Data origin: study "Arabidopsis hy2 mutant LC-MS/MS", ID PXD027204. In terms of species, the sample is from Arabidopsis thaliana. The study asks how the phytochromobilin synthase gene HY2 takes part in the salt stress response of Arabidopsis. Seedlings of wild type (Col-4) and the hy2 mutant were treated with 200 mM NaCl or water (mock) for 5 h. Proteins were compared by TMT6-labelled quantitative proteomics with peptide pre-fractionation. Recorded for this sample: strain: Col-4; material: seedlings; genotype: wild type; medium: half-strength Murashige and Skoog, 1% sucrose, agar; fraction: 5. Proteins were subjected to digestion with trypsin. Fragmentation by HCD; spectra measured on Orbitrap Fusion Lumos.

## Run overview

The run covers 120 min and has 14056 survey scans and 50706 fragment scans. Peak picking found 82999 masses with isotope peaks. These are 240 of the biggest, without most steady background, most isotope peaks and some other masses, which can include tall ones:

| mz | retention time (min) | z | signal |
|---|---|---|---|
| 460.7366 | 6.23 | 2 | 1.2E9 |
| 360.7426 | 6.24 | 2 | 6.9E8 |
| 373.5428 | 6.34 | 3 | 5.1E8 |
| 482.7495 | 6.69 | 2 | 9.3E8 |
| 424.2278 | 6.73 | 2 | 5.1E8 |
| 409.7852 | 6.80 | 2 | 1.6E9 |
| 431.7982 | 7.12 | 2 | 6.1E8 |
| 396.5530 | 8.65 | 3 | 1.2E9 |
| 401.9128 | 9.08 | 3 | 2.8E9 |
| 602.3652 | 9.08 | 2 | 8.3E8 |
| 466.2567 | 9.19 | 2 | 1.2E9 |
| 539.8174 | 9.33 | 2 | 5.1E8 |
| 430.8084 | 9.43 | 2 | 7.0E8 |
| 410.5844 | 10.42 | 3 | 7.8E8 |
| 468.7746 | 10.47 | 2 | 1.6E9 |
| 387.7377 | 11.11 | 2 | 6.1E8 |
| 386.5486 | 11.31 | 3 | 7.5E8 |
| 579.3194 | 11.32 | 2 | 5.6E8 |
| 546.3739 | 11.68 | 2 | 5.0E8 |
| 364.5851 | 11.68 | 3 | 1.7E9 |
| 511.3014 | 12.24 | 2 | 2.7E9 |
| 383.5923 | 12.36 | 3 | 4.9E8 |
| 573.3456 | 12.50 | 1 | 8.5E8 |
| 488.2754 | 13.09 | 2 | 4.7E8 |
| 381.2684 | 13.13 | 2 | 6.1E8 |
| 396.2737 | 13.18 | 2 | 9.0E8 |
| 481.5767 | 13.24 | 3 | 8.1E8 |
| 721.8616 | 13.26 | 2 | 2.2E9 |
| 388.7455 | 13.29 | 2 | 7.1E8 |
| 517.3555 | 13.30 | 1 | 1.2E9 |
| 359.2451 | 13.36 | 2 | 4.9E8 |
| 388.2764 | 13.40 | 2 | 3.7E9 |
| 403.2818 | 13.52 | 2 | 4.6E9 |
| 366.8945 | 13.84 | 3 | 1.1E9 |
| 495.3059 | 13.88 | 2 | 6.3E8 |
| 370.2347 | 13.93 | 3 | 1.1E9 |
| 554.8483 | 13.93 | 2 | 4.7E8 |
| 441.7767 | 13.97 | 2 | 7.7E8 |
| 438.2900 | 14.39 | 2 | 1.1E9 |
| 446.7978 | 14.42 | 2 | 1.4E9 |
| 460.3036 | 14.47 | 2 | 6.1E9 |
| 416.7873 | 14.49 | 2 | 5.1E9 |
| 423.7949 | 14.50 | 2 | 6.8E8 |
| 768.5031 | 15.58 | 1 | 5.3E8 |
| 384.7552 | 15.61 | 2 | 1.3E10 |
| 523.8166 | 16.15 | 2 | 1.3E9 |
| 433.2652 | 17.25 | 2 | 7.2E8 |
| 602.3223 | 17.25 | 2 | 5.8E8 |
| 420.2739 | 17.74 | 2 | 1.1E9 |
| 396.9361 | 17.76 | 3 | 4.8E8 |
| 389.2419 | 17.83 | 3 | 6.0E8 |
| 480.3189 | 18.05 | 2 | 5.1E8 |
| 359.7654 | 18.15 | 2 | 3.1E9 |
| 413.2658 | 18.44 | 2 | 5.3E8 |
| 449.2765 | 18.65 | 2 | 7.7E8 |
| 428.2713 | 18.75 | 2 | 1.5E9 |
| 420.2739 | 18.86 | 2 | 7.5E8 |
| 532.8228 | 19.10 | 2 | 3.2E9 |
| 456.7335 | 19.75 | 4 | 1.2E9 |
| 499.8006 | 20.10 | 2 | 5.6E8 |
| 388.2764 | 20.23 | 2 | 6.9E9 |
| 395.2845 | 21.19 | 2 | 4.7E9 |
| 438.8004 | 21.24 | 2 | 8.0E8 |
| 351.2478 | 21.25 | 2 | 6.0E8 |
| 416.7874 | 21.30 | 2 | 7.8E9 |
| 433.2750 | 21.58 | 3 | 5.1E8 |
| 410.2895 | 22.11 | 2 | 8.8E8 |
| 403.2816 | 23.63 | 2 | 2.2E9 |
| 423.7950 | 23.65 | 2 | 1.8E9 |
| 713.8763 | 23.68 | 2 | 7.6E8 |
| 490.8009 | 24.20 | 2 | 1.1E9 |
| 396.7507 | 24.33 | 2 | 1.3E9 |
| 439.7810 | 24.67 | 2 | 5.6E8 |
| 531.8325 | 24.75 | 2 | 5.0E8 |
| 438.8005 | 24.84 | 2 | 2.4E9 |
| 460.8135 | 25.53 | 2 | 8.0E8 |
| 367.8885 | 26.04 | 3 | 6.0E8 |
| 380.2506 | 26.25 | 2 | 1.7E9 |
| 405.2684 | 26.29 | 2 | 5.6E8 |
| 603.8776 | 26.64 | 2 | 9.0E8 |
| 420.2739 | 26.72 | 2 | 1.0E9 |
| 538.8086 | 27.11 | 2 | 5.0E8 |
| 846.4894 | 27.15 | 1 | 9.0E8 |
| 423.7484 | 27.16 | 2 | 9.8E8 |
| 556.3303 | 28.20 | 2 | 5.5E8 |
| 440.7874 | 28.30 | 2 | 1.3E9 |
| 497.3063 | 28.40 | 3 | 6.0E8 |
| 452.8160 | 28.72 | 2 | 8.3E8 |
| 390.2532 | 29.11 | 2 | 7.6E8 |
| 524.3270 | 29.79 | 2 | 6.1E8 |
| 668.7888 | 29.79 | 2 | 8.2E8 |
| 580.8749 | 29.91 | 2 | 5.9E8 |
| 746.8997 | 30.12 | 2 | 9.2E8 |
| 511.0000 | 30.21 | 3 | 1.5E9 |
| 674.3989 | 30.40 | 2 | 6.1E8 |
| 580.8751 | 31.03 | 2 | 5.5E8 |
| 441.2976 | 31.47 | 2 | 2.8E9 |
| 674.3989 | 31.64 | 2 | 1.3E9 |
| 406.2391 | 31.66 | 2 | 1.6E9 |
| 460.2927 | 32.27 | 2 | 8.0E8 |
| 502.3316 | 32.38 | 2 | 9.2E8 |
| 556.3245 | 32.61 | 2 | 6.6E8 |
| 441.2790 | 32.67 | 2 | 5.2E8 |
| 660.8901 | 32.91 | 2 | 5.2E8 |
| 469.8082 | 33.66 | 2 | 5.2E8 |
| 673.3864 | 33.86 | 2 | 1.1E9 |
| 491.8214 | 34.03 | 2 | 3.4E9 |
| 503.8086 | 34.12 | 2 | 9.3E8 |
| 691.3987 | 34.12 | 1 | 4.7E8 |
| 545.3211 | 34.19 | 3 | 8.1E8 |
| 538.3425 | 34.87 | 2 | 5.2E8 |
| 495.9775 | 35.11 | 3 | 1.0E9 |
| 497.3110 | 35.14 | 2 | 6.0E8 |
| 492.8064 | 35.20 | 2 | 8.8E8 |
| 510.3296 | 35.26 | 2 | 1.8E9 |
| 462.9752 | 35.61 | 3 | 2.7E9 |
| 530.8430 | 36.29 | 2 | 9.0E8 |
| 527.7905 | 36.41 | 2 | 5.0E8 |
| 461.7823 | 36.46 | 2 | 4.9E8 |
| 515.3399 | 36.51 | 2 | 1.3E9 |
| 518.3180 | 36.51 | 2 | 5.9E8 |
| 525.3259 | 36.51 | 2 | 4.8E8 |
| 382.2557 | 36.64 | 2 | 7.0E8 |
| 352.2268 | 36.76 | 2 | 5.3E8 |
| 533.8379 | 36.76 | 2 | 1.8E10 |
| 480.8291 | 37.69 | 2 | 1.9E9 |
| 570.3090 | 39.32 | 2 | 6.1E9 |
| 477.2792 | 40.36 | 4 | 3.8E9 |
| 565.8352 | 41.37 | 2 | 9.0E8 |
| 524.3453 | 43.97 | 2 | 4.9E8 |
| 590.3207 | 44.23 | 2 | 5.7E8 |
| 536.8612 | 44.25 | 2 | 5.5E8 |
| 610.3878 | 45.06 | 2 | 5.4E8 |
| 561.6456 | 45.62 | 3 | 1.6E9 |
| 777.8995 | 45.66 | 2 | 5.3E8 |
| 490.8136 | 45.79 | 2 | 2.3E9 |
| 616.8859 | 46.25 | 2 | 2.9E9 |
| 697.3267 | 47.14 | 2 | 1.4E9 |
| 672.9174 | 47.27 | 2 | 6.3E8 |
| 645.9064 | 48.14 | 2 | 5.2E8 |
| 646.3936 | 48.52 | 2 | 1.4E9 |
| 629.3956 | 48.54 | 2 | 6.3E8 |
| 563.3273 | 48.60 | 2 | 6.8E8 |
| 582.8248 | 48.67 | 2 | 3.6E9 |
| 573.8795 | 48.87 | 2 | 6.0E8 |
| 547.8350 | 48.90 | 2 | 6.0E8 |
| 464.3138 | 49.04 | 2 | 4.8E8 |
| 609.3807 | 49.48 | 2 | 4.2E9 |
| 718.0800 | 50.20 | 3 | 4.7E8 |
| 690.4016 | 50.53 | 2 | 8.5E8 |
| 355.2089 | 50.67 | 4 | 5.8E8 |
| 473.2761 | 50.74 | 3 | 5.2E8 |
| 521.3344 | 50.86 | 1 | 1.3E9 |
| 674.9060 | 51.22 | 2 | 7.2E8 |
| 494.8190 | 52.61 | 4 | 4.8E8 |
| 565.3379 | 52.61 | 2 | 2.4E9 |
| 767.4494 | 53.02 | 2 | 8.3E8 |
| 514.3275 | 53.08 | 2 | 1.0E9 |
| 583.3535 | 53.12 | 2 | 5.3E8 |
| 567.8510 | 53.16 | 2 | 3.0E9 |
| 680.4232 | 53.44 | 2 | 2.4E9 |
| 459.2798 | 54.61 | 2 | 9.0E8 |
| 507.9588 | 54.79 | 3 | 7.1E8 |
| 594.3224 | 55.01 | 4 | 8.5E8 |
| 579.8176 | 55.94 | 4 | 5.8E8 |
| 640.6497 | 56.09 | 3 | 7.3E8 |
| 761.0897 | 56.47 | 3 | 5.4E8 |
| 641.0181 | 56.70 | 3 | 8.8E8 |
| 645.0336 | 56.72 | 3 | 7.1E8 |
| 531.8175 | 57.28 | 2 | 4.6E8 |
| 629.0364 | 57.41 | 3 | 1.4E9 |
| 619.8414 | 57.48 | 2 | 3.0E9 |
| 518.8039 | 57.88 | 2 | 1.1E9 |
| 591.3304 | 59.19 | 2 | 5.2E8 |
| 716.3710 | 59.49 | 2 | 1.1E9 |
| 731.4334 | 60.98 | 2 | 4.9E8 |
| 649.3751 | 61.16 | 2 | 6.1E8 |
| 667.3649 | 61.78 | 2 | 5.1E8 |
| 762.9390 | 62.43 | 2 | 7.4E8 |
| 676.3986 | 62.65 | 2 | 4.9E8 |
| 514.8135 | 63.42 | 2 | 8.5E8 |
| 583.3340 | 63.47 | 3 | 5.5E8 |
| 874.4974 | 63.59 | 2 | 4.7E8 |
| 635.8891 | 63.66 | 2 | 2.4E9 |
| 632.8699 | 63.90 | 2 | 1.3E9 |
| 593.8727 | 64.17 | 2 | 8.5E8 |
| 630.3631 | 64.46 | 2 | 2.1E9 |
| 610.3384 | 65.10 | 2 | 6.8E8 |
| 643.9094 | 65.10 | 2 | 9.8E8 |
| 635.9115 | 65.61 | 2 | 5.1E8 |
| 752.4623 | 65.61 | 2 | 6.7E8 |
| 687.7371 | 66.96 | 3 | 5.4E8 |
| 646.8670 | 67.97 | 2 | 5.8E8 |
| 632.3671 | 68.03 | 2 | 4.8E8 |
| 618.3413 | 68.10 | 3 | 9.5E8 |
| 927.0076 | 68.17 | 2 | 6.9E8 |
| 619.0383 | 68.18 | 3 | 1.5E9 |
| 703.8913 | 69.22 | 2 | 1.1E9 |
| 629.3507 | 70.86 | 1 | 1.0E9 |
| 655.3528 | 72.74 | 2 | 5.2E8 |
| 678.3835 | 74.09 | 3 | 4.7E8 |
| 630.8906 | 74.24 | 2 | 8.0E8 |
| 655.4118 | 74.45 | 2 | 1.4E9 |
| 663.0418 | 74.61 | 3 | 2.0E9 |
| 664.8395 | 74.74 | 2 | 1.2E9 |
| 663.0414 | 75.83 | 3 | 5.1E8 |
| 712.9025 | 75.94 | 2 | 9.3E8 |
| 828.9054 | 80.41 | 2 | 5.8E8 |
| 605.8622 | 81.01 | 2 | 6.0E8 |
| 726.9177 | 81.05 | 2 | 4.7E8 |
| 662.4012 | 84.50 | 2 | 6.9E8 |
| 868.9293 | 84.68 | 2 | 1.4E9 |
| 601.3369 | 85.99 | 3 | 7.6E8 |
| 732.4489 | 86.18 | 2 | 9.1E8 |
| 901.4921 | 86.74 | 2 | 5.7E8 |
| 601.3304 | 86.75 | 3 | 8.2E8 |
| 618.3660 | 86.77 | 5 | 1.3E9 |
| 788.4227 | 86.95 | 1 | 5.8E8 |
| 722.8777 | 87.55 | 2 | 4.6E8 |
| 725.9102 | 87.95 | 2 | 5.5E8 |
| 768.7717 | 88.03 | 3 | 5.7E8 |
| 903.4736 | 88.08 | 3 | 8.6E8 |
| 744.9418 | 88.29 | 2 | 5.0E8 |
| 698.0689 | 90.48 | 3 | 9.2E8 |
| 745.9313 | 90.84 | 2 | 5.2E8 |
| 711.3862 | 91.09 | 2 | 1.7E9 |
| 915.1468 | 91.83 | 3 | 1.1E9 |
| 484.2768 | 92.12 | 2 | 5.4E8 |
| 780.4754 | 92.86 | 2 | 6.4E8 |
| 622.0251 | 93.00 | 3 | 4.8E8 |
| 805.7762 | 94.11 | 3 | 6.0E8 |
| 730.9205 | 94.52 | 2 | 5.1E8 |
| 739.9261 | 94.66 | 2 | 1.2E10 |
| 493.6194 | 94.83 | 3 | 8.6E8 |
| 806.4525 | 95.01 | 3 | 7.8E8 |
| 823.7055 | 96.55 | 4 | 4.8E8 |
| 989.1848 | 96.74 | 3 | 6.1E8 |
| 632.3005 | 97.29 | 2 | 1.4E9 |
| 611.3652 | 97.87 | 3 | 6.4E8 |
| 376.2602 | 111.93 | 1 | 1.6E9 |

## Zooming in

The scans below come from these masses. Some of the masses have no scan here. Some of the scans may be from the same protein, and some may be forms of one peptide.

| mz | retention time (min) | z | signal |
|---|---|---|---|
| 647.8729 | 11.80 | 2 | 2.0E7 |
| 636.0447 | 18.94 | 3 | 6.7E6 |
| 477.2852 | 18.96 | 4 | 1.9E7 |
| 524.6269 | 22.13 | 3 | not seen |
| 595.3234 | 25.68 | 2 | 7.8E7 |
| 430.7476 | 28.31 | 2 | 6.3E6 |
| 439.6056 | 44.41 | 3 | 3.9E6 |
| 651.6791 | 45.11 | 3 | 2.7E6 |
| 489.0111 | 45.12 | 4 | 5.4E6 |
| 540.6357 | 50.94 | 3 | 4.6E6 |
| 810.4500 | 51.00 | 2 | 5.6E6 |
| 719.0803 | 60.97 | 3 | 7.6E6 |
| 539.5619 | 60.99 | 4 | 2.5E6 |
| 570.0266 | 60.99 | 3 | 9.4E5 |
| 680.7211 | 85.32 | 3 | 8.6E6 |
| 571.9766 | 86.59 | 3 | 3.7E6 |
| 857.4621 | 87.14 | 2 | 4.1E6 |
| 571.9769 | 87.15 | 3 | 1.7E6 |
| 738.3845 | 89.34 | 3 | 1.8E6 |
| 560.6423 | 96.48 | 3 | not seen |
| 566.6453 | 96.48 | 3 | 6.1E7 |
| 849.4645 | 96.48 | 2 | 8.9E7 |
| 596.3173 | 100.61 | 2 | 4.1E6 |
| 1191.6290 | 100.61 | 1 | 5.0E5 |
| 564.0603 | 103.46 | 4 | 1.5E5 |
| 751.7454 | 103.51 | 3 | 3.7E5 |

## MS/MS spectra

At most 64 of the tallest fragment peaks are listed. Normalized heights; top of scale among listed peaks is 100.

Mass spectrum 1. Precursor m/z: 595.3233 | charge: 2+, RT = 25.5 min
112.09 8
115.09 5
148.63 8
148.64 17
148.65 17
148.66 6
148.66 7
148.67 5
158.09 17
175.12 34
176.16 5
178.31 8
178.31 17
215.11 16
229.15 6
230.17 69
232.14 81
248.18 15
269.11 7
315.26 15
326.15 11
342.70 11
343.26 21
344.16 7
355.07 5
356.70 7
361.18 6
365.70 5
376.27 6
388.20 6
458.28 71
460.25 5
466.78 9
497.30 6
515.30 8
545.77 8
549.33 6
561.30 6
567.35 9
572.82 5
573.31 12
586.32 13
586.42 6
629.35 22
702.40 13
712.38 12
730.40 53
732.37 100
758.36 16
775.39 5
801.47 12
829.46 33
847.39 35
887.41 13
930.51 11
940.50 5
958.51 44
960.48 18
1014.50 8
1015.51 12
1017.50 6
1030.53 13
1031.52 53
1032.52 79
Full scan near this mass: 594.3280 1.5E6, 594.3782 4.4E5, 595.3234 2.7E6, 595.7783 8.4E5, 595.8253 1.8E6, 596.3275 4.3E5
Peak annotations: 175.12 is y1; 232.14 is y2; 361.18 is y3; 460.25 is y4; 561.30 is y5; 732.37 is y7; 847.39 is y8; 343.26 is b1; 458.28 is b2; 515.30 is b3; 629.35 is b4; 730.40 is b5; 829.46 is b6; 958.51 is b7; 158.09 is y1-NH3; 215.11 is y2-NH3; 344.16 is y3-NH3; 712.38 is b5-H2O; 940.50 is b7-H2O; 315.26 is a1; 702.40 is a5; 801.47 is a6; 930.51 is a7; 586.32 is prec-H2O++; 112.09 is Imm-R-NH3; 230.17 is cleaved tag
Top hit: [TMT6plex]-LN[Deamidated]GNTVEGR
Reliability: confident
Protein: Clustered mitochondria protein homolog (AT9943_LOCUS13402, A0A7G2EQQ3)

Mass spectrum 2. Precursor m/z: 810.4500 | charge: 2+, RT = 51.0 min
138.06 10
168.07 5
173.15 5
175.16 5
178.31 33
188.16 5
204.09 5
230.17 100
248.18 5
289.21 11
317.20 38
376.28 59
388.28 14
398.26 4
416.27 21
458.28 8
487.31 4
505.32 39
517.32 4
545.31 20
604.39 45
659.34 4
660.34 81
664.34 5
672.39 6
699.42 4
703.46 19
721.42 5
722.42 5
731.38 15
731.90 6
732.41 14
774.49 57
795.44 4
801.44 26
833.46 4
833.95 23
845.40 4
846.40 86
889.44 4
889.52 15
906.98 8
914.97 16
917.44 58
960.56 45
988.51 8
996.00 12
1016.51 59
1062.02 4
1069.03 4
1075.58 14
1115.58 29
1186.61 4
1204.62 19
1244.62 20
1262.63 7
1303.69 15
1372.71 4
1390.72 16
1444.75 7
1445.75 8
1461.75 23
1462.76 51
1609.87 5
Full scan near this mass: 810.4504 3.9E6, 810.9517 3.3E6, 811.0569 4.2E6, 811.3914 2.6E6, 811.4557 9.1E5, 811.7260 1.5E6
Peak annotations: 376.28 is y1; 505.32 is y2; 604.39 is y3; 703.46 is y4; 774.49 is y5; 889.52 is y6; 960.56 is y7; 1075.58 is y8; 1204.62 is y9; 1303.69 is y10; 317.20 is b1; 416.27 is b2; 545.31 is b3; 660.34 is b4; 731.38 is b5; 846.40 is b6; 917.44 is b7; 1016.51 is b8; 1115.58 is b9; 1244.62 is b10; 487.31 is y2-H2O; 1186.61 is y9-H2O; 398.26 is b2-H2O; 289.21 is a1; 388.28 is a2; 517.32 is a3; 988.51 is a8; 801.44 is prec-H2O++; 230.17 is cleaved tag
Top hit: [TMT6plex]-SVEDAN[Deamidated]AVVEK[TMT6plex]
Reliability: confident
Protein: Clustered mitochondria protein homolog (AT9943_LOCUS13402, A0A7G2EQQ3)

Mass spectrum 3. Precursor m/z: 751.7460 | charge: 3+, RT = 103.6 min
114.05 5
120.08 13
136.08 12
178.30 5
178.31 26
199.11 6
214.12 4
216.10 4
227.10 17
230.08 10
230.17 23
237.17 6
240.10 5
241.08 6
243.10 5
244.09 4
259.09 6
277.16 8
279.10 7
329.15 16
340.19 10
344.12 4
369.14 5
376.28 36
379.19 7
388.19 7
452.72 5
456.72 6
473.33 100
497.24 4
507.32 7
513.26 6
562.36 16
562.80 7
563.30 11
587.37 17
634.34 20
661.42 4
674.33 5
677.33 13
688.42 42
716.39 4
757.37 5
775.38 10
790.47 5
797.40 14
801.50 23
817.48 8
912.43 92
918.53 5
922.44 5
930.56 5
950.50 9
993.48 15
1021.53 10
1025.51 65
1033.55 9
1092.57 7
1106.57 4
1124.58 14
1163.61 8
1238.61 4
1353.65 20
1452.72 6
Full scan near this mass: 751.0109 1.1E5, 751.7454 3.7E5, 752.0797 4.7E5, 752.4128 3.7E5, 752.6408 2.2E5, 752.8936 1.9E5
Peak annotations: 376.28 is y1; 473.33 is y2; 237.17 is y2++; 587.37 is y3; 688.42 is y4; 801.50 is y5; 563.30 is b3; 634.34 is b4; 797.40 is b5; 912.43 is b6; 1025.51 is b7; 1124.58 is b8; 1353.65 is b10; 1452.72 is b11; 1106.57 is b8-H2O; 214.12 is internal VN; 216.10 is internal TN; 230.08 is internal ND; 279.10 is internal YD; 329.15 is internal VND; 120.08 is Imm-F; 136.08 is Imm-Y; 230.17 is cleaved tag
Top hit: [TMT6plex]-FGEAYDLVNDVITNPK[TMT6plex]
Reliability: confident
Protein: GDSL esterase/lipase At1g74460 (At1g74460, Q9CA68)

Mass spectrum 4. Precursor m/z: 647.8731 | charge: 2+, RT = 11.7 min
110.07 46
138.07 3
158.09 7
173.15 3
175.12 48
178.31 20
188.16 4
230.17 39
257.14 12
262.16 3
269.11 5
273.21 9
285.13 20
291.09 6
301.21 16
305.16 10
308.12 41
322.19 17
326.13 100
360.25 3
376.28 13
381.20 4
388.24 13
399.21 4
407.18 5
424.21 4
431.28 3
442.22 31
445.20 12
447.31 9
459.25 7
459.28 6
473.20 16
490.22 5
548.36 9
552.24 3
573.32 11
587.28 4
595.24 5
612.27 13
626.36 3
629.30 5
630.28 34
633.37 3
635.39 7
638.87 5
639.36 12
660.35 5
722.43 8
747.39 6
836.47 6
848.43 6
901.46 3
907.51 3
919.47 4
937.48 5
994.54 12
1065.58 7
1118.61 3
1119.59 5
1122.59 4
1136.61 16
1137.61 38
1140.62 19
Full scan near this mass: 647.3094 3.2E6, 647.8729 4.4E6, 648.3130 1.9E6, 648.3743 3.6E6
Peak annotations: 376.28 is y1; 447.31 is y2; 548.36 is y3; 635.39 is y4; 722.43 is y5; 836.47 is y6; 907.51 is y7; 994.54 is y8; 301.21 is b1; 388.24 is b2; 459.28 is b3; 573.32 is b4; 660.35 is b5; 747.39 is b6; 848.43 is b7; 919.47 is b8; 901.46 is b8-H2O; 273.21 is a1; 360.25 is a2; 431.28 is a3; 638.87 is prec-H2O++; 639.36 is prec-NH3++; 230.17 is cleaved tag
Top hit: [TMT6plex]-ASANSSTAK[TMT6plex]
Reliability: confident
Protein: Clustered mitochondria protein homolog (AT9943_LOCUS13402, A0A7G2EQQ3)

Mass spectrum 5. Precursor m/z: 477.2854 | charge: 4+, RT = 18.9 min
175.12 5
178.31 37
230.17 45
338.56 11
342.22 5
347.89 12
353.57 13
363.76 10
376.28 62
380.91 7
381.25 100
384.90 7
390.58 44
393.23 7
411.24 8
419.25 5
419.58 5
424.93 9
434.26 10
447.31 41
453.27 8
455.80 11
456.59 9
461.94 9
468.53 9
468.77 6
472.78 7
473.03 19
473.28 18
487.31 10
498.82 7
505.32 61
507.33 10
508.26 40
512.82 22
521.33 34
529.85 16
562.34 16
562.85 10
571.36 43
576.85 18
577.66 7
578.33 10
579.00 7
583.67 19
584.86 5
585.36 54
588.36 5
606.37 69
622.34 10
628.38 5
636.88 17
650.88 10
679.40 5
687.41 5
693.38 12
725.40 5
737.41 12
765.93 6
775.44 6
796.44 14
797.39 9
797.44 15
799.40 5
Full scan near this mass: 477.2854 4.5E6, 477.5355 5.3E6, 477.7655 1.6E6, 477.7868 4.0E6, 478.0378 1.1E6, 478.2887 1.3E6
Peak annotations: 376.28 is y1; 505.32 is y2; 606.37 is y3; 737.41 is y4; 521.33 is b5++; 347.89 is b5+++; 585.36 is b6++; 390.58 is b6+++; 650.88 is b7++; 434.26 is b7+++; 765.93 is b9++; 487.31 is y2-H2O; 588.36 is y3-H2O; 363.76 is b2-NH3++; 455.80 is b4-NH3++; 512.82 is b5-NH3++; 576.85 is b6-NH3++; 472.78 is prec-H2O++++; 473.03 is prec-NH3++++; 230.17 is cleaved tag; 473.28 is prec-NH3++++ isotope
Top hit: [TMT6plex]-K[TMT6plex]RPSNQMTEK[TMT6plex]
Reliability: probable
Protein: Clustered mitochondria protein homolog (AT9943_LOCUS13402, A0A7G2EQQ3)

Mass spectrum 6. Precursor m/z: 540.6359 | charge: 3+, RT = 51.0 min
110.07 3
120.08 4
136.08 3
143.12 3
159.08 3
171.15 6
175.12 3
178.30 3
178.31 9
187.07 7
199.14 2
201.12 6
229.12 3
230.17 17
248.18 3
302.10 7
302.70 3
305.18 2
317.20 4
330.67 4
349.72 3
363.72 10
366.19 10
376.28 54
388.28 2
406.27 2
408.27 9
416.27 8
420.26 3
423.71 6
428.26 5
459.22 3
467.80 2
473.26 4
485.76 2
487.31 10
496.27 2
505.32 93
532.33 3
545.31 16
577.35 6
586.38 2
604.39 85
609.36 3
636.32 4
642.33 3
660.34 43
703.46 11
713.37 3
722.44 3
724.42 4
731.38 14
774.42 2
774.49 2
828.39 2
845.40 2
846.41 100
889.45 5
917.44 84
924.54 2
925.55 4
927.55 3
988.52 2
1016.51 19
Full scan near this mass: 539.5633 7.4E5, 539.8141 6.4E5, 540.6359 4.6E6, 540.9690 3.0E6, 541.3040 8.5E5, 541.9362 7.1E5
Same neutral mass as scan 2, at another charge and at about the same time. Shared peaks include scan 2's b6, b7, b8, y1, y2, y3, y4 and y5.
Peak annotations: 376.28 is y1; 505.32 is y2; 604.39 is y3; 302.70 is y3++; 703.46 is y4; 774.49 is y5; 317.20 is b1; 416.27 is b2; 545.31 is b3; 660.34 is b4; 731.38 is b5; 846.41 is b6; 917.44 is b7; 1016.51 is b8; 487.31 is y2-H2O; 586.38 is y3-H2O; 642.33 is b4-H2O; 713.37 is b5-H2O; 828.39 is b6-H2O; 388.28 is a2; 889.45 is a7; 988.52 is a8; 159.08 is internal DA-CO; 171.15 is internal VV-CO; 187.07 is internal DA; 199.14 is internal VV; 201.12 is internal VE-CO; 229.12 is internal VE; 302.10 is internal DAN[Deamidated]; 230.17 is cleaved tag
Top hit: [TMT6plex]-SVEDAN[Deamidated]AVVEK[TMT6plex]
Reliability: confident
Protein: Clustered mitochondria protein homolog (AT9943_LOCUS13402, A0A7G2EQQ3)

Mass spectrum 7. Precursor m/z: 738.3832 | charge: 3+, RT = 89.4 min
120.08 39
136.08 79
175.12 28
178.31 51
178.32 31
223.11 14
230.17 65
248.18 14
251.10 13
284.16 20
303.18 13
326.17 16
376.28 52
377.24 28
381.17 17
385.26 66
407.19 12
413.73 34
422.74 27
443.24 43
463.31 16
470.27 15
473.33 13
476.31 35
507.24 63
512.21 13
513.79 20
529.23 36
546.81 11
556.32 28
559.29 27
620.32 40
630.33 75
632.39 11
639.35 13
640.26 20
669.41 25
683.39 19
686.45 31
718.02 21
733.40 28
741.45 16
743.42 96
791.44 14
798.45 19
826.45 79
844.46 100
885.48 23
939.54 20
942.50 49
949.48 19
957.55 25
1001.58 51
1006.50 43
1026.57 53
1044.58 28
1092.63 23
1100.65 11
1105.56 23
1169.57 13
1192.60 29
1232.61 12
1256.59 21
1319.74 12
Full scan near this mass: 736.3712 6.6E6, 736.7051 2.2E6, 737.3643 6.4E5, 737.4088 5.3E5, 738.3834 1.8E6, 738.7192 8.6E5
Peak annotations: 175.12 is y1; 303.18 is y2; 507.24 is y4; 620.32 is y5; 733.40 is y6; 949.48 is y8; 1006.50 is y9; 1169.57 is y10; 1256.59 is y11; 559.29 is b3; 630.33 is b4; 743.42 is b5; 844.46 is b6; 957.55 is b7; 1044.58 is b8; 443.24 is y4-CH4SO; 556.32 is y5-CH4SO; 669.41 is y6-CH4SO; 798.45 is y7-CH4SO; 885.48 is y8-CH4SO; 942.50 is y9-CH4SO; 1105.56 is y10-CH4SO; 1192.60 is y11-CH4SO; 826.45 is b6-H2O; 939.54 is b7-H2O; 1026.57 is b8-H2O; 223.11 is internal SY-CO; 251.10 is internal SY; 136.08 is Imm-Y; 230.17 is cleaved tag
Top hit: [TMT6plex]-AEEALTISYGSELIGM[Oxidation]QR
Reliability: confident
Protein: Clustered mitochondria protein homolog (AT9943_LOCUS13402, A0A7G2EQQ3)

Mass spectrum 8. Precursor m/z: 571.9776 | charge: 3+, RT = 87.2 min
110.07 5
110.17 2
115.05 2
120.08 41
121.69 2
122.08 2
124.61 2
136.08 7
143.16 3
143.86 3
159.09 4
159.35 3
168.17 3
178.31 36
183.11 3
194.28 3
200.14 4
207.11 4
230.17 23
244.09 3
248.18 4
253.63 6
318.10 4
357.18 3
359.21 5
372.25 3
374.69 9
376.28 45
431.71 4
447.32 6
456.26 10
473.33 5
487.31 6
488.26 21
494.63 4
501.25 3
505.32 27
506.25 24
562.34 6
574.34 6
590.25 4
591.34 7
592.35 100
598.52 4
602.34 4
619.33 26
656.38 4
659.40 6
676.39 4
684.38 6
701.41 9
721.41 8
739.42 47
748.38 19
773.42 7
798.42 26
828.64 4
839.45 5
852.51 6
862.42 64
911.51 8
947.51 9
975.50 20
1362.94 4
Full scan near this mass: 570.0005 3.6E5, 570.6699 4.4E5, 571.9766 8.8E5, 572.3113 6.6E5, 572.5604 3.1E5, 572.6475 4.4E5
Peak annotations: 376.28 is y1; 505.32 is y2; 592.35 is y3; 739.42 is y4; 852.51 is y5; 359.21 is b1; 506.25 is b2; 619.33 is b3; 748.38 is b4; 862.42 is b5; 975.50 is b6; 487.31 is y2-H2O; 574.34 is y3-H2O; 721.41 is y4-H2O; 684.38 is b4-CH4SO; 798.42 is b5-CH4SO; 911.51 is b6-CH4SO; 591.34 is a3; 947.51 is a6; 244.09 is internal EN; 357.18 is internal LEN; 120.08 is Imm-F; 230.17 is cleaved tag
Top hit: [TMT6plex]-EM[Oxidation]LENLFSEK[TMT6plex]
Reliability: confident
Protein: Clustered mitochondria protein homolog (AT9943_LOCUS13402, A0A7G2EQQ3)

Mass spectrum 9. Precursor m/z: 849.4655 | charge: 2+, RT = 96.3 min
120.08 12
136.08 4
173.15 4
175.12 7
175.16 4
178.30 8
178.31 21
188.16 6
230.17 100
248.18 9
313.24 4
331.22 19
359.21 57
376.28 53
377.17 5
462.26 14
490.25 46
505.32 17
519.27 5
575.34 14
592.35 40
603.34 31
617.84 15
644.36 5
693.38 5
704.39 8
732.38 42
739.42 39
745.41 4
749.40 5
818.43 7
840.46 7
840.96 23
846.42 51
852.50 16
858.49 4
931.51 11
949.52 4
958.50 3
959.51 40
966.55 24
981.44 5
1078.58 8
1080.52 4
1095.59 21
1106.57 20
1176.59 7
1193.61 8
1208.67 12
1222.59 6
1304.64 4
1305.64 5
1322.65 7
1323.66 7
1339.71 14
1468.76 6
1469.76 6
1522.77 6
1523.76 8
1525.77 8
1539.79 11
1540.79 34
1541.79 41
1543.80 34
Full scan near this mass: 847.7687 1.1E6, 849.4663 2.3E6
Compared with scan 8, the neutral mass is about 15.99 Da lighter. Shared peaks include that scan's b1, y1, y2, y3, y4 and y5. Moved by the same mass: that scan's b2 to 490.25, b3 to 603.34, b4 to 732.38, b5 to 846.42, b6 to 959.51.
Peak annotations: 376.28 is y1; 505.32 is y2; 592.35 is y3; 739.42 is y4; 852.50 is y5; 966.55 is y6; 1095.59 is y7; 1208.67 is y8; 1339.71 is y9; 359.21 is b1; 490.25 is b2; 603.34 is b3; 732.38 is b4; 846.42 is b5; 959.51 is b6; 1106.57 is b7; 1193.61 is b8; 1322.65 is b9; 949.52 is y6-NH3; 1304.64 is b9-H2O; 331.22 is a1; 462.26 is a2; 575.34 is a3; 704.39 is a4; 818.43 is a5; 931.51 is a6; 1078.58 is a7; 840.46 is prec-H2O++; 840.96 is prec-NH3++; 120.08 is Imm-F; 230.17 is cleaved tag; 1305.64 is b9-H2O isotope; 1323.66 is b9 isotope
Top hit: [TMT6plex]-EMLENLFSEK[TMT6plex]
Reliability: confident
Protein: Clustered mitochondria protein homolog (AT9943_LOCUS13402, A0A7G2EQQ3)

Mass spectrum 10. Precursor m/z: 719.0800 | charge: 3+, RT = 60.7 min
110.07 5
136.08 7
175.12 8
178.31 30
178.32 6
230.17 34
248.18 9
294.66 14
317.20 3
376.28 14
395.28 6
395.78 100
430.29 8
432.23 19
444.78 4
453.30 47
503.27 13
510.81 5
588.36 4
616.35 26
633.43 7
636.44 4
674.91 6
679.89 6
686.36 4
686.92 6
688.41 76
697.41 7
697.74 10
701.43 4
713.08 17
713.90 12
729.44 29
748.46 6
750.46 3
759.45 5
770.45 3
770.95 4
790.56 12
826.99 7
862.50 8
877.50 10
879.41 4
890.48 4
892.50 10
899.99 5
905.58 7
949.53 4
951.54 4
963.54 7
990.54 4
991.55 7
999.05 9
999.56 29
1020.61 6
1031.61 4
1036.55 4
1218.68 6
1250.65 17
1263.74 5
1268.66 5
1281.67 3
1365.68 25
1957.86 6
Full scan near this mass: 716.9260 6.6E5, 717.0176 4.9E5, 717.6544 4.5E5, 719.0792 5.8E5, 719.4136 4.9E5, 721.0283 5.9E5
Peak annotations: 376.28 is y1; 790.56 is y3; 395.78 is y3++; 905.58 is y4; 453.30 is y4++; 1020.61 is y5; 510.81 is y5++; 1263.74 is y8; 713.90 is y9++; 770.45 is y10++; 826.99 is y11++; 862.50 is y12++; 317.20 is b1; 432.23 is b2; 503.27 is b3; 616.35 is b4; 729.44 is b5; 892.50 is b6; 949.53 is b7; 1036.55 is b8; 1250.65 is b10; 1365.68 is b11; 890.48 is b13++; 444.78 is y4-NH3++; 588.36 is a4; 713.08 is prec-H2O+++; 136.08 is Imm-Y; 230.17 is cleaved tag; 770.95 is y10++ isotope
Top hit: [TMT6plex]-SDALLYGSVDN[Deamidated]GK[TMT6plex]K[TMT6plex]
Reliability: confident
Protein: Clustered mitochondria protein homolog (AT9943_LOCUS13402, A0A7G2EQQ3)

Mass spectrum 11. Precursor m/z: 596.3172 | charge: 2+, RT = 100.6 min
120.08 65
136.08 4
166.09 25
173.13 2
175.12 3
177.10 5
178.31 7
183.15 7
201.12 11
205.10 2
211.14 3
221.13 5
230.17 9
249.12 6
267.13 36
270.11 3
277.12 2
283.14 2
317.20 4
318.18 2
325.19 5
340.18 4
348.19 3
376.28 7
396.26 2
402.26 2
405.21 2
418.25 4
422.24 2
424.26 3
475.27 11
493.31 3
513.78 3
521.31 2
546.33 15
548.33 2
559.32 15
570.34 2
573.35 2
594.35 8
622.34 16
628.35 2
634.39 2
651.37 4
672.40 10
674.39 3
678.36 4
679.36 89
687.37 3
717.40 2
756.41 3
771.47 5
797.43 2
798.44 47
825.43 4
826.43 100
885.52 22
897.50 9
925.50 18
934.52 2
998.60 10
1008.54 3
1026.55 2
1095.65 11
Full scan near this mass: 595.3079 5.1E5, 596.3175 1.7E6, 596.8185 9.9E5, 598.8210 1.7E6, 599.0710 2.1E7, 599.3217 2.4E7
Peak annotations: 166.09 is y1; 267.13 is y2; 317.20 is b1; 418.25 is b2; 475.27 is b3; 622.34 is b4; 679.36 is b5; 826.43 is b6; 925.50 is b7; 1026.55 is b8; 249.12 is y2-H2O; 348.19 is y3-H2O; 1008.54 is b8-H2O; 594.35 is a4; 651.37 is a5; 798.44 is a6; 897.50 is a7; 173.13 is internal VT-CO; 177.10 is internal GF-CO; 201.12 is internal VT; 205.10 is internal GF; 405.21 is internal GFVT; 120.08 is Imm-F; 230.17 is cleaved tag
Top hit: [TMT6plex]-STGFGFVTF
Reliability: confident
Protein: Clustered mitochondria protein homolog (AT9943_LOCUS13402, A0A7G2EQQ3)

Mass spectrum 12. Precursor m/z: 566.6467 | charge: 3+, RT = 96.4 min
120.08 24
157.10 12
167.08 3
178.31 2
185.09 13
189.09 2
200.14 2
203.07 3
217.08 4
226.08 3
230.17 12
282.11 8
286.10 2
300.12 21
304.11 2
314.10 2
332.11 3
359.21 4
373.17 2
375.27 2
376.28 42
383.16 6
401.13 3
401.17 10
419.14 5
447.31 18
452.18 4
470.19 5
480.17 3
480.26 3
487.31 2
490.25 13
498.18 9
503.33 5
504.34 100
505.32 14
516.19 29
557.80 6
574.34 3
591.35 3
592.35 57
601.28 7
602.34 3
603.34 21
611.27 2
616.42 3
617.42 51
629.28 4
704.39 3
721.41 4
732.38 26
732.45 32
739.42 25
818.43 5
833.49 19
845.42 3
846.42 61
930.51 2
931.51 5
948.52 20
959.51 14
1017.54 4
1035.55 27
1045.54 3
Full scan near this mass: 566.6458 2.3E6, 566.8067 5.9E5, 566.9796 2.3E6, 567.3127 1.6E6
Same neutral mass as scan 9, at another charge and at about the same time. Recurring here: scan 9's b3, b4, b5, b6, y1, y2, y3 and y4.
Peak annotations: 376.28 is y1; 505.32 is y2; 592.35 is y3; 739.42 is y4; 359.21 is b1; 490.25 is b2; 603.34 is b3; 732.38 is b4; 846.42 is b5; 959.51 is b6; 487.31 is y2-H2O; 574.34 is y3-H2O; 721.41 is y4-H2O; 704.39 is a4; 818.43 is a5; 931.51 is a6; 189.09 is internal SE-CO; 217.08 is internal SE; 120.08 is Imm-F; 230.17 is cleaved tag
Top hit: [TMT6plex]-EMLENLFSEK[TMT6plex]
Reliability: confident
Protein: Clustered mitochondria protein homolog (AT9943_LOCUS13402, A0A7G2EQQ3)

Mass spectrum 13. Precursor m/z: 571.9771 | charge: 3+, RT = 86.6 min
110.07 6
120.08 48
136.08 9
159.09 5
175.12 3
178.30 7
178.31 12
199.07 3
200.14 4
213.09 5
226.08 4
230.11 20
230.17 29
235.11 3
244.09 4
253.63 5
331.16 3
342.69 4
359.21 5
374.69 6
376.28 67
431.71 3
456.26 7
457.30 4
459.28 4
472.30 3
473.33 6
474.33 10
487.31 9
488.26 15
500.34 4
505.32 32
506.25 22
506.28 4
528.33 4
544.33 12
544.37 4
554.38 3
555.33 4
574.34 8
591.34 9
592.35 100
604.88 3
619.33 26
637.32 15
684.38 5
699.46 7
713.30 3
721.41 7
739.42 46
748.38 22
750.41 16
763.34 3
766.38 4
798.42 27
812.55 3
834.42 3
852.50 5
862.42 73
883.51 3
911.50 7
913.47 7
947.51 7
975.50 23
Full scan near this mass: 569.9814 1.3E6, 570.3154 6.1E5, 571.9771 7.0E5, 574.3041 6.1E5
Same precursor as scan 8. Recurring here: that scan's b4, b5, b6, y1, y2, y3, y4 and y5.
Peak annotations: 376.28 is y1; 505.32 is y2; 592.35 is y3; 739.42 is y4; 852.50 is y5; 359.21 is b1; 506.25 is b2; 619.33 is b3; 748.38 is b4; 862.42 is b5; 975.50 is b6; 487.31 is y2-H2O; 574.34 is y3-H2O; 721.41 is y4-H2O; 555.33 is b3-CH4SO; 684.38 is b4-CH4SO; 798.42 is b5-CH4SO; 911.50 is b6-CH4SO; 591.34 is a3; 834.42 is a5; 947.51 is a6; 226.08 is internal EN-H2O; 235.11 is internal FS; 244.09 is internal EN; 120.08 is Imm-F; 230.17 is cleaved tag
Top hit: [TMT6plex]-EM[Oxidation]LENLFSEK[TMT6plex]
Reliability: confident
Protein: Clustered mitochondria protein homolog (AT9943_LOCUS13402, A0A7G2EQQ3)

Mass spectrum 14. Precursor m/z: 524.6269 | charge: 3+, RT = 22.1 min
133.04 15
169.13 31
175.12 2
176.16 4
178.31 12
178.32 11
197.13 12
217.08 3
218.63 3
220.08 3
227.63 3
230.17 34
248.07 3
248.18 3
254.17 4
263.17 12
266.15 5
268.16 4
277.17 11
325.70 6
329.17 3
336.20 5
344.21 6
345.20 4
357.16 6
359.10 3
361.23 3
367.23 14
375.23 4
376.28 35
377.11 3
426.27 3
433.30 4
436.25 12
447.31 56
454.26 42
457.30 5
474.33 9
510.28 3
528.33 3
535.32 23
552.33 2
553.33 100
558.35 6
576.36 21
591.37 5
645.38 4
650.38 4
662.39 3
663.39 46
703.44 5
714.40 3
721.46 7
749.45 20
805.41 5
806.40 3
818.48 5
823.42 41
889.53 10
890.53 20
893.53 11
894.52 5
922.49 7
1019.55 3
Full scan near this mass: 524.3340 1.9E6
Peak annotations: 376.28 is y1; 447.31 is y2; 576.36 is y3; 663.39 is y4; 823.42 is y5; 922.49 is y6; 1019.55 is y7; 510.28 is y7++; 367.23 is b1; 454.26 is b2; 227.63 is b2++; 553.33 is b3; 277.17 is b3++; 650.38 is b4; 325.70 is b4++; 749.45 is b5; 375.23 is b5++; 558.35 is y3-H2O; 645.38 is y4-H2O; 805.41 is y5-H2O; 806.40 is y5-NH3; 436.25 is b2-H2O; 218.63 is b2-H2O++; 535.32 is b3-H2O; 268.16 is b3-H2O++; 426.27 is a2; 721.46 is a5; 169.13 is internal VP-CO; 197.13 is internal VP; 217.08 is internal SE; 220.08 is internal C[Carbamidomethyl]S-CO; 248.07 is internal C[Carbamidomethyl]S; 357.16 is internal PVC[Carbamidomethyl]; 359.10 is internal C[Carbamidomethyl]SE-H2O; 377.11 is internal C[Carbamidomethyl]SE; 133.04 is Imm-C(cam); 230.17 is cleaved tag
Top hit: [TMT6plex]-HSVPVC[Carbamidomethyl]SEAK[TMT6plex]
Reliability: confident
Protein: Clustered mitochondria protein homolog (AT9943_LOCUS13402, A0A7G2EQQ3)

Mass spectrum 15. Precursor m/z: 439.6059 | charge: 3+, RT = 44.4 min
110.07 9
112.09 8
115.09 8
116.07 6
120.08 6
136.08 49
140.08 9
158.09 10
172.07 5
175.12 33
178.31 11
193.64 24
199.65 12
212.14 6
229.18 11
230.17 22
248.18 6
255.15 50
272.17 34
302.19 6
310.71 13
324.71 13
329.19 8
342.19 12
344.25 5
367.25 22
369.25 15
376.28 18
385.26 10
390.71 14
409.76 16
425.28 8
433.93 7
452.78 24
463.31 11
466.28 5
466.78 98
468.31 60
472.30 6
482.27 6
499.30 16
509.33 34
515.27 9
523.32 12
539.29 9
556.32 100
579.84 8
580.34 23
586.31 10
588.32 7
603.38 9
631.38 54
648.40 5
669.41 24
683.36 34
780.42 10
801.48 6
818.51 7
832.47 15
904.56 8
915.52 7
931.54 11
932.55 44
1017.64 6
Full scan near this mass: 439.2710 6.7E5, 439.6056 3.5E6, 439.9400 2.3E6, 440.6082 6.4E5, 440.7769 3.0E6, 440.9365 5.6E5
Peak annotations: 175.12 is y1; 272.17 is y2; 385.26 is y3; 499.30 is y4; 556.32 is y5; 669.41 is y6; 832.47 is y7; 931.54 is y8; 193.64 is b1++; 648.40 is b3; 324.71 is b3++; 818.51 is b5; 409.76 is b5++; 932.55 is b6; 466.78 is b6++; 523.32 is b7++; 158.09 is y1-NH3; 255.15 is y2-NH3; 482.27 is y4-NH3; 539.29 is y5-NH3; 468.31 is b2-NH3; 631.38 is b3-NH3; 801.48 is b5-NH3; 915.52 is b6-NH3; 904.56 is a6; 433.93 is prec-NH3+++; 172.07 is internal GN; 112.09 is Imm-R-NH3; 136.08 is Imm-Y; 230.17 is cleaved tag
Top hit: [TMT6plex]-RVYIGNIPR
Reliability: confident
Protein: Clustered mitochondria protein homolog (AT9943_LOCUS13402, A0A7G2EQQ3)

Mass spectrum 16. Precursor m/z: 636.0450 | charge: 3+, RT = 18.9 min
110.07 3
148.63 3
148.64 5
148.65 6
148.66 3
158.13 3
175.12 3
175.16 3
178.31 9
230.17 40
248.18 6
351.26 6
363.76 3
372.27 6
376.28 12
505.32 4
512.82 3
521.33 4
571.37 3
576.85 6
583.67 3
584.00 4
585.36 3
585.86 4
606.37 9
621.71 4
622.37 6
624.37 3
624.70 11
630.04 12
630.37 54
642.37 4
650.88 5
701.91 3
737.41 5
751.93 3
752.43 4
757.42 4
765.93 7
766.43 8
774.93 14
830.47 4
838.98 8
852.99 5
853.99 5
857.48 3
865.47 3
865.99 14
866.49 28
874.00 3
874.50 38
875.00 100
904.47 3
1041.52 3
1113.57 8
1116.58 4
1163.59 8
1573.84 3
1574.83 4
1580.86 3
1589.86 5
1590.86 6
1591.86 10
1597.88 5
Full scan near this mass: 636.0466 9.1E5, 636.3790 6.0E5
The same neutral mass as scan 5, at another charge and at about the same time. The peaks in common include that scan's b5++, b6++, b7++, b9++, y1, y2, y3 and y4.
Peak annotations: 376.28 is y1; 505.32 is y2; 606.37 is y3; 737.41 is y4; 865.47 is y5; 1163.59 is y8; 372.27 is b2++; 521.33 is b5++; 585.36 is b6++; 650.88 is b7++; 765.93 is b9++; 363.76 is b2-NH3++; 512.82 is b5-NH3++; 576.85 is b6-NH3++; 642.37 is b7-NH3++; 757.42 is b9-NH3++; 630.04 is prec-H2O+++; 630.37 is prec-NH3+++; 230.17 is cleaved tag; 585.86 is b6++ isotope; 766.43 is b9++ isotope
Top hit: [TMT6plex]-K[TMT6plex]RPSNQMTEK[TMT6plex]
Reliability: confident
Protein: Clustered mitochondria protein homolog (AT9943_LOCUS13402, A0A7G2EQQ3)

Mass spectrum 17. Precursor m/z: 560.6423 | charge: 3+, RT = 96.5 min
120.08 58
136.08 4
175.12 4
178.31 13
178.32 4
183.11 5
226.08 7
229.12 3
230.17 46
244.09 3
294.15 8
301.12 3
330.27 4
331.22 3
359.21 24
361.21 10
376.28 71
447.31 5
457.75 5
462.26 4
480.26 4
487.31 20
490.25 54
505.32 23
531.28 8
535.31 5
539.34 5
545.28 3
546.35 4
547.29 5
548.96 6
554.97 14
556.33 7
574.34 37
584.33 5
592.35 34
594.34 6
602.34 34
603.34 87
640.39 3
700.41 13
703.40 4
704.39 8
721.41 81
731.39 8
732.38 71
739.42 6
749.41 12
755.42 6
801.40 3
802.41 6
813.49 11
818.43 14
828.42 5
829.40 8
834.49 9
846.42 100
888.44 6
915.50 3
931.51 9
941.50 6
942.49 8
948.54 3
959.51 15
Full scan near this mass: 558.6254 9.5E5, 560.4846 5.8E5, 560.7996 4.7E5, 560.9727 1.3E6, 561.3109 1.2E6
Peak annotations: no ion series assigned
Top hit: no peptide assigned

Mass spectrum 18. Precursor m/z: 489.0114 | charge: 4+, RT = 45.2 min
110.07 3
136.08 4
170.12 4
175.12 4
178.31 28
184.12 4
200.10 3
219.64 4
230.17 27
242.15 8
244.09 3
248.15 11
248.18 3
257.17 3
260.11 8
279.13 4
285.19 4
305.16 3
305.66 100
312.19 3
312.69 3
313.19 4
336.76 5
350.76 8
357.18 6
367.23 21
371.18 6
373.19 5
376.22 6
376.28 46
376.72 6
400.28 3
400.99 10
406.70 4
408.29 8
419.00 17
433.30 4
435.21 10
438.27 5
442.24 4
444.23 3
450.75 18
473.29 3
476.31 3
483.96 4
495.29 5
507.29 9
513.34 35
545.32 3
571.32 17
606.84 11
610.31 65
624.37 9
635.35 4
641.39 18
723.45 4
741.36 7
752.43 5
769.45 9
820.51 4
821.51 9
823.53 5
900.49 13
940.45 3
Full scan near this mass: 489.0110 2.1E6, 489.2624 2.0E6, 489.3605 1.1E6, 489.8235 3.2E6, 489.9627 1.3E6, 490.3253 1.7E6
Peak annotations: 376.28 is y1; 513.34 is y2; 257.17 is y2++; 641.39 is y3; 769.45 is y4; 900.49 is y5; 450.75 is y5++; 507.29 is y6++; 571.32 is y8++; 606.84 is y9++; 367.23 is b1; 184.12 is b1++; 438.27 is b2; 219.64 is b2++; 495.29 is b3; 248.15 is b3++; 610.31 is b4; 305.66 is b4++; 741.36 is b5; 371.18 is b5++; 406.70 is b6++; 435.21 is b7++; 940.45 is b8; 624.37 is y3-NH3; 312.69 is y3-NH3++; 752.43 is y4-NH3; 376.72 is y4-NH3++; 442.24 is y5-NH3++; 200.10 is internal AGA; 242.15 is internal GAI; 244.09 is internal AGD; 260.11 is internal MQ; 313.19 is internal AGAI; 373.19 is internal IMQ; 444.23 is internal AIMQ; 110.07 is Imm-H; 230.17 is cleaved tag
Top hit: [TMT6plex]-HAGDMAGAIMQQHK[TMT6plex]
Reliability: confident
Protein: Clustered mitochondria protein homolog (AT9943_LOCUS13402, A0A7G2EQQ3)

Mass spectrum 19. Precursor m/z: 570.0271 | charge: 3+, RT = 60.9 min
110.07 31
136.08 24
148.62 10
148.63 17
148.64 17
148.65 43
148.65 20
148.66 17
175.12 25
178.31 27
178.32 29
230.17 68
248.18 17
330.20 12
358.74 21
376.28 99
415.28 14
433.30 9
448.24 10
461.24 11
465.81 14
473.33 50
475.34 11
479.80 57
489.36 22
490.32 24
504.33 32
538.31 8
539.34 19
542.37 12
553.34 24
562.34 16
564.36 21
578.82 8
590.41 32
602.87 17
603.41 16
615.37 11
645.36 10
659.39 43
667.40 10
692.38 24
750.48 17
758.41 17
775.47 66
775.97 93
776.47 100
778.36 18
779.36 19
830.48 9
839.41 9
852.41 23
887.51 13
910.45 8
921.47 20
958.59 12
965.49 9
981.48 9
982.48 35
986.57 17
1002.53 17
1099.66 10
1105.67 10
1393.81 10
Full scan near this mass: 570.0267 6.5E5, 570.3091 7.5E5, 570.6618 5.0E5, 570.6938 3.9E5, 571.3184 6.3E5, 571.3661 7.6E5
Peak annotations: 376.28 is y1; 504.33 is y2; 603.41 is y3; 750.48 is y4; 358.74 is b2++; 415.28 is b3++; 958.59 is b4; 479.80 is b4++; 1105.67 is b5; 553.34 is b5++; 602.87 is b6++; 564.36 is prec-NH3+++; 230.17 is cleaved tag
Top hit: [TMT6plex]-K[TMT6plex]ELEFVQK[TMT6plex]
Reliability: likely
Alternatives: [TMT6plex]-K[TMT6plex]LEEFINK[TMT6plex], unlikely
Protein: Putative GTP diphosphokinase RSH1, chloroplastic (RSH1, F4JHA2), if the peptide is right

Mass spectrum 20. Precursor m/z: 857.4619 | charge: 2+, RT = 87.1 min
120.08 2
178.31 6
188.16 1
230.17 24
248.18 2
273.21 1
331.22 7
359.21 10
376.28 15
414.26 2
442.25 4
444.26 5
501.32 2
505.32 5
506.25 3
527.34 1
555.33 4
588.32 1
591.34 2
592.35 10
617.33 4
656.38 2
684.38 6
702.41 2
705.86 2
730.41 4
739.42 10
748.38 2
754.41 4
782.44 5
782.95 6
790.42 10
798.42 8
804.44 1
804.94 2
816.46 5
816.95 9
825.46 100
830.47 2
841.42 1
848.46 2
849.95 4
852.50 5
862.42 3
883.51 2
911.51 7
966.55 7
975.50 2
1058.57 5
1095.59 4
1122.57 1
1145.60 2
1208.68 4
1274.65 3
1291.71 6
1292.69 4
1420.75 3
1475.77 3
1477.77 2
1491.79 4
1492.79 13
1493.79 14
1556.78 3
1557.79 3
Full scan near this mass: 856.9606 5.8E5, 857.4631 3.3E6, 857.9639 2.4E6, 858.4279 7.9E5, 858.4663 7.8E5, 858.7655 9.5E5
The same neutral mass as scan 13, at another charge and at about the same time. The peaks in common include scan 13's b4, b5, b6, y1, y2, y3, y4 and y5.
Peak annotations: 376.28 is y1; 505.32 is y2; 592.35 is y3; 739.42 is y4; 852.50 is y5; 966.55 is y6; 1095.59 is y7; 1208.68 is y8; 359.21 is b1; 506.25 is b2; 748.38 is b4; 862.42 is b5; 975.50 is b6; 1122.57 is b7; 1291.71 is y9-CH4SO; 442.25 is b2-CH4SO; 555.33 is b3-CH4SO; 684.38 is b4-CH4SO; 798.42 is b5-CH4SO; 911.51 is b6-CH4SO; 1058.57 is b7-CH4SO; 1145.60 is b8-CH4SO; 1274.65 is b9-CH4SO; 331.22 is a1; 591.34 is a3; 825.46 is prec-CH4SO++; 848.46 is prec-H2O++; 120.08 is Imm-F; 230.17 is cleaved tag
Top hit: [TMT6plex]-EM[Oxidation]LENLFSEK[TMT6plex]
Reliability: confident
Protein: Clustered mitochondria protein homolog (AT9943_LOCUS13402, A0A7G2EQQ3)

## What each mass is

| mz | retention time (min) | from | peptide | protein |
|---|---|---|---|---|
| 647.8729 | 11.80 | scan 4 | [TMT6plex]-ASANSSTAK[TMT6plex] | Clustered mitochondria protein homolog (A0A7G2EQQ3) |
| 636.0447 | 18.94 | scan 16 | [TMT6plex]-K[TMT6plex]RPSNQMTEK[TMT6plex] | Clustered mitochondria protein homolog (A0A7G2EQQ3) |
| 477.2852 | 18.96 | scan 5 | [TMT6plex]-K[TMT6plex]RPSNQMTEK[TMT6plex] | Clustered mitochondria protein homolog (A0A7G2EQQ3) |
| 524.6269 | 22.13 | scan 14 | [TMT6plex]-HSVPVC[Carbamidomethyl]SEAK[TMT6plex] | Clustered mitochondria protein homolog (A0A7G2EQQ3) |
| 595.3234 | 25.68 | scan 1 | [TMT6plex]-LN[Deamidated]GNTVEGR | Clustered mitochondria protein homolog (A0A7G2EQQ3) |
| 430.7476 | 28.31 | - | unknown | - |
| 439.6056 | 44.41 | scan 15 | [TMT6plex]-RVYIGNIPR | Clustered mitochondria protein homolog (A0A7G2EQQ3) |
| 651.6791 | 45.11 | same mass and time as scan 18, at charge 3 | [TMT6plex]-HAGDMAGAIMQQHK[TMT6plex] | Clustered mitochondria protein homolog (A0A7G2EQQ3) |
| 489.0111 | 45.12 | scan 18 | [TMT6plex]-HAGDMAGAIMQQHK[TMT6plex] | Clustered mitochondria protein homolog (A0A7G2EQQ3) |
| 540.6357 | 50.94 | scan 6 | [TMT6plex]-SVEDAN[Deamidated]AVVEK[TMT6plex] | Clustered mitochondria protein homolog (A0A7G2EQQ3) |
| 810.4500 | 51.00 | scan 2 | [TMT6plex]-SVEDAN[Deamidated]AVVEK[TMT6plex] | Clustered mitochondria protein homolog (A0A7G2EQQ3) |
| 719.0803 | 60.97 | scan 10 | [TMT6plex]-SDALLYGSVDN[Deamidated]GK[TMT6plex]K[TMT6plex] | Clustered mitochondria protein homolog (A0A7G2EQQ3) |
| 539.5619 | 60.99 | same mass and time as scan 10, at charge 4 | [TMT6plex]-SDALLYGSVDN[Deamidated]GK[TMT6plex]K[TMT6plex] | Clustered mitochondria protein homolog (A0A7G2EQQ3) |
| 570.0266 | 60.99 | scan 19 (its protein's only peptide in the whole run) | [TMT6plex]-K[TMT6plex]ELEFVQK[TMT6plex] (uncertain) | RSH1, if the peptide is right (rests on one peptide) |
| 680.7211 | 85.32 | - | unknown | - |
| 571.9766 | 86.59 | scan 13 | [TMT6plex]-EM[Oxidation]LENLFSEK[TMT6plex] | Clustered mitochondria protein homolog (A0A7G2EQQ3) |
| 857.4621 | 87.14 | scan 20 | [TMT6plex]-EM[Oxidation]LENLFSEK[TMT6plex] | Clustered mitochondria protein homolog (A0A7G2EQQ3) |
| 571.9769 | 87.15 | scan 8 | [TMT6plex]-EM[Oxidation]LENLFSEK[TMT6plex] | Clustered mitochondria protein homolog (A0A7G2EQQ3) |
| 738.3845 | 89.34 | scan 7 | [TMT6plex]-AEEALTISYGSELIGM[Oxidation]QR | Clustered mitochondria protein homolog (A0A7G2EQQ3) |
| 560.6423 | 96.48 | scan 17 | unknown | - |
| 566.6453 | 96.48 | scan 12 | [TMT6plex]-EMLENLFSEK[TMT6plex] | Clustered mitochondria protein homolog (A0A7G2EQQ3) |
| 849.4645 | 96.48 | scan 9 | [TMT6plex]-EMLENLFSEK[TMT6plex] | Clustered mitochondria protein homolog (A0A7G2EQQ3) |
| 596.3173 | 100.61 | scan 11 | [TMT6plex]-STGFGFVTF | Clustered mitochondria protein homolog (A0A7G2EQQ3) |
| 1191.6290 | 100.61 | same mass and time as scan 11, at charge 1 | [TMT6plex]-STGFGFVTF | Clustered mitochondria protein homolog (A0A7G2EQQ3) |
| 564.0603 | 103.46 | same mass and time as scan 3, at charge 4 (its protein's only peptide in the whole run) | [TMT6plex]-FGEAYDLVNDVITNPK[TMT6plex] | At1g74460 (rests on one peptide) |
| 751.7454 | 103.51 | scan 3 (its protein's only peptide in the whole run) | [TMT6plex]-FGEAYDLVNDVITNPK[TMT6plex] | At1g74460 (rests on one peptide) |

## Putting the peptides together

- Scans 1, 2, 4, 5, 6, 7, 8, 9, 10, 11, 12, 13, 14, 15, 16, 18 and 20: 11 peptides of Clustered mitochondria protein homolog (AT9943_LOCUS13402, A0A7G2EQQ3). These scans cover residues 419-436, 521-530, 616-629, 926-934, 1039-1048, 1101-1114, 1458-1466, 1507-1526, 1572-1581 and 1598-1606 of its 1634 residues.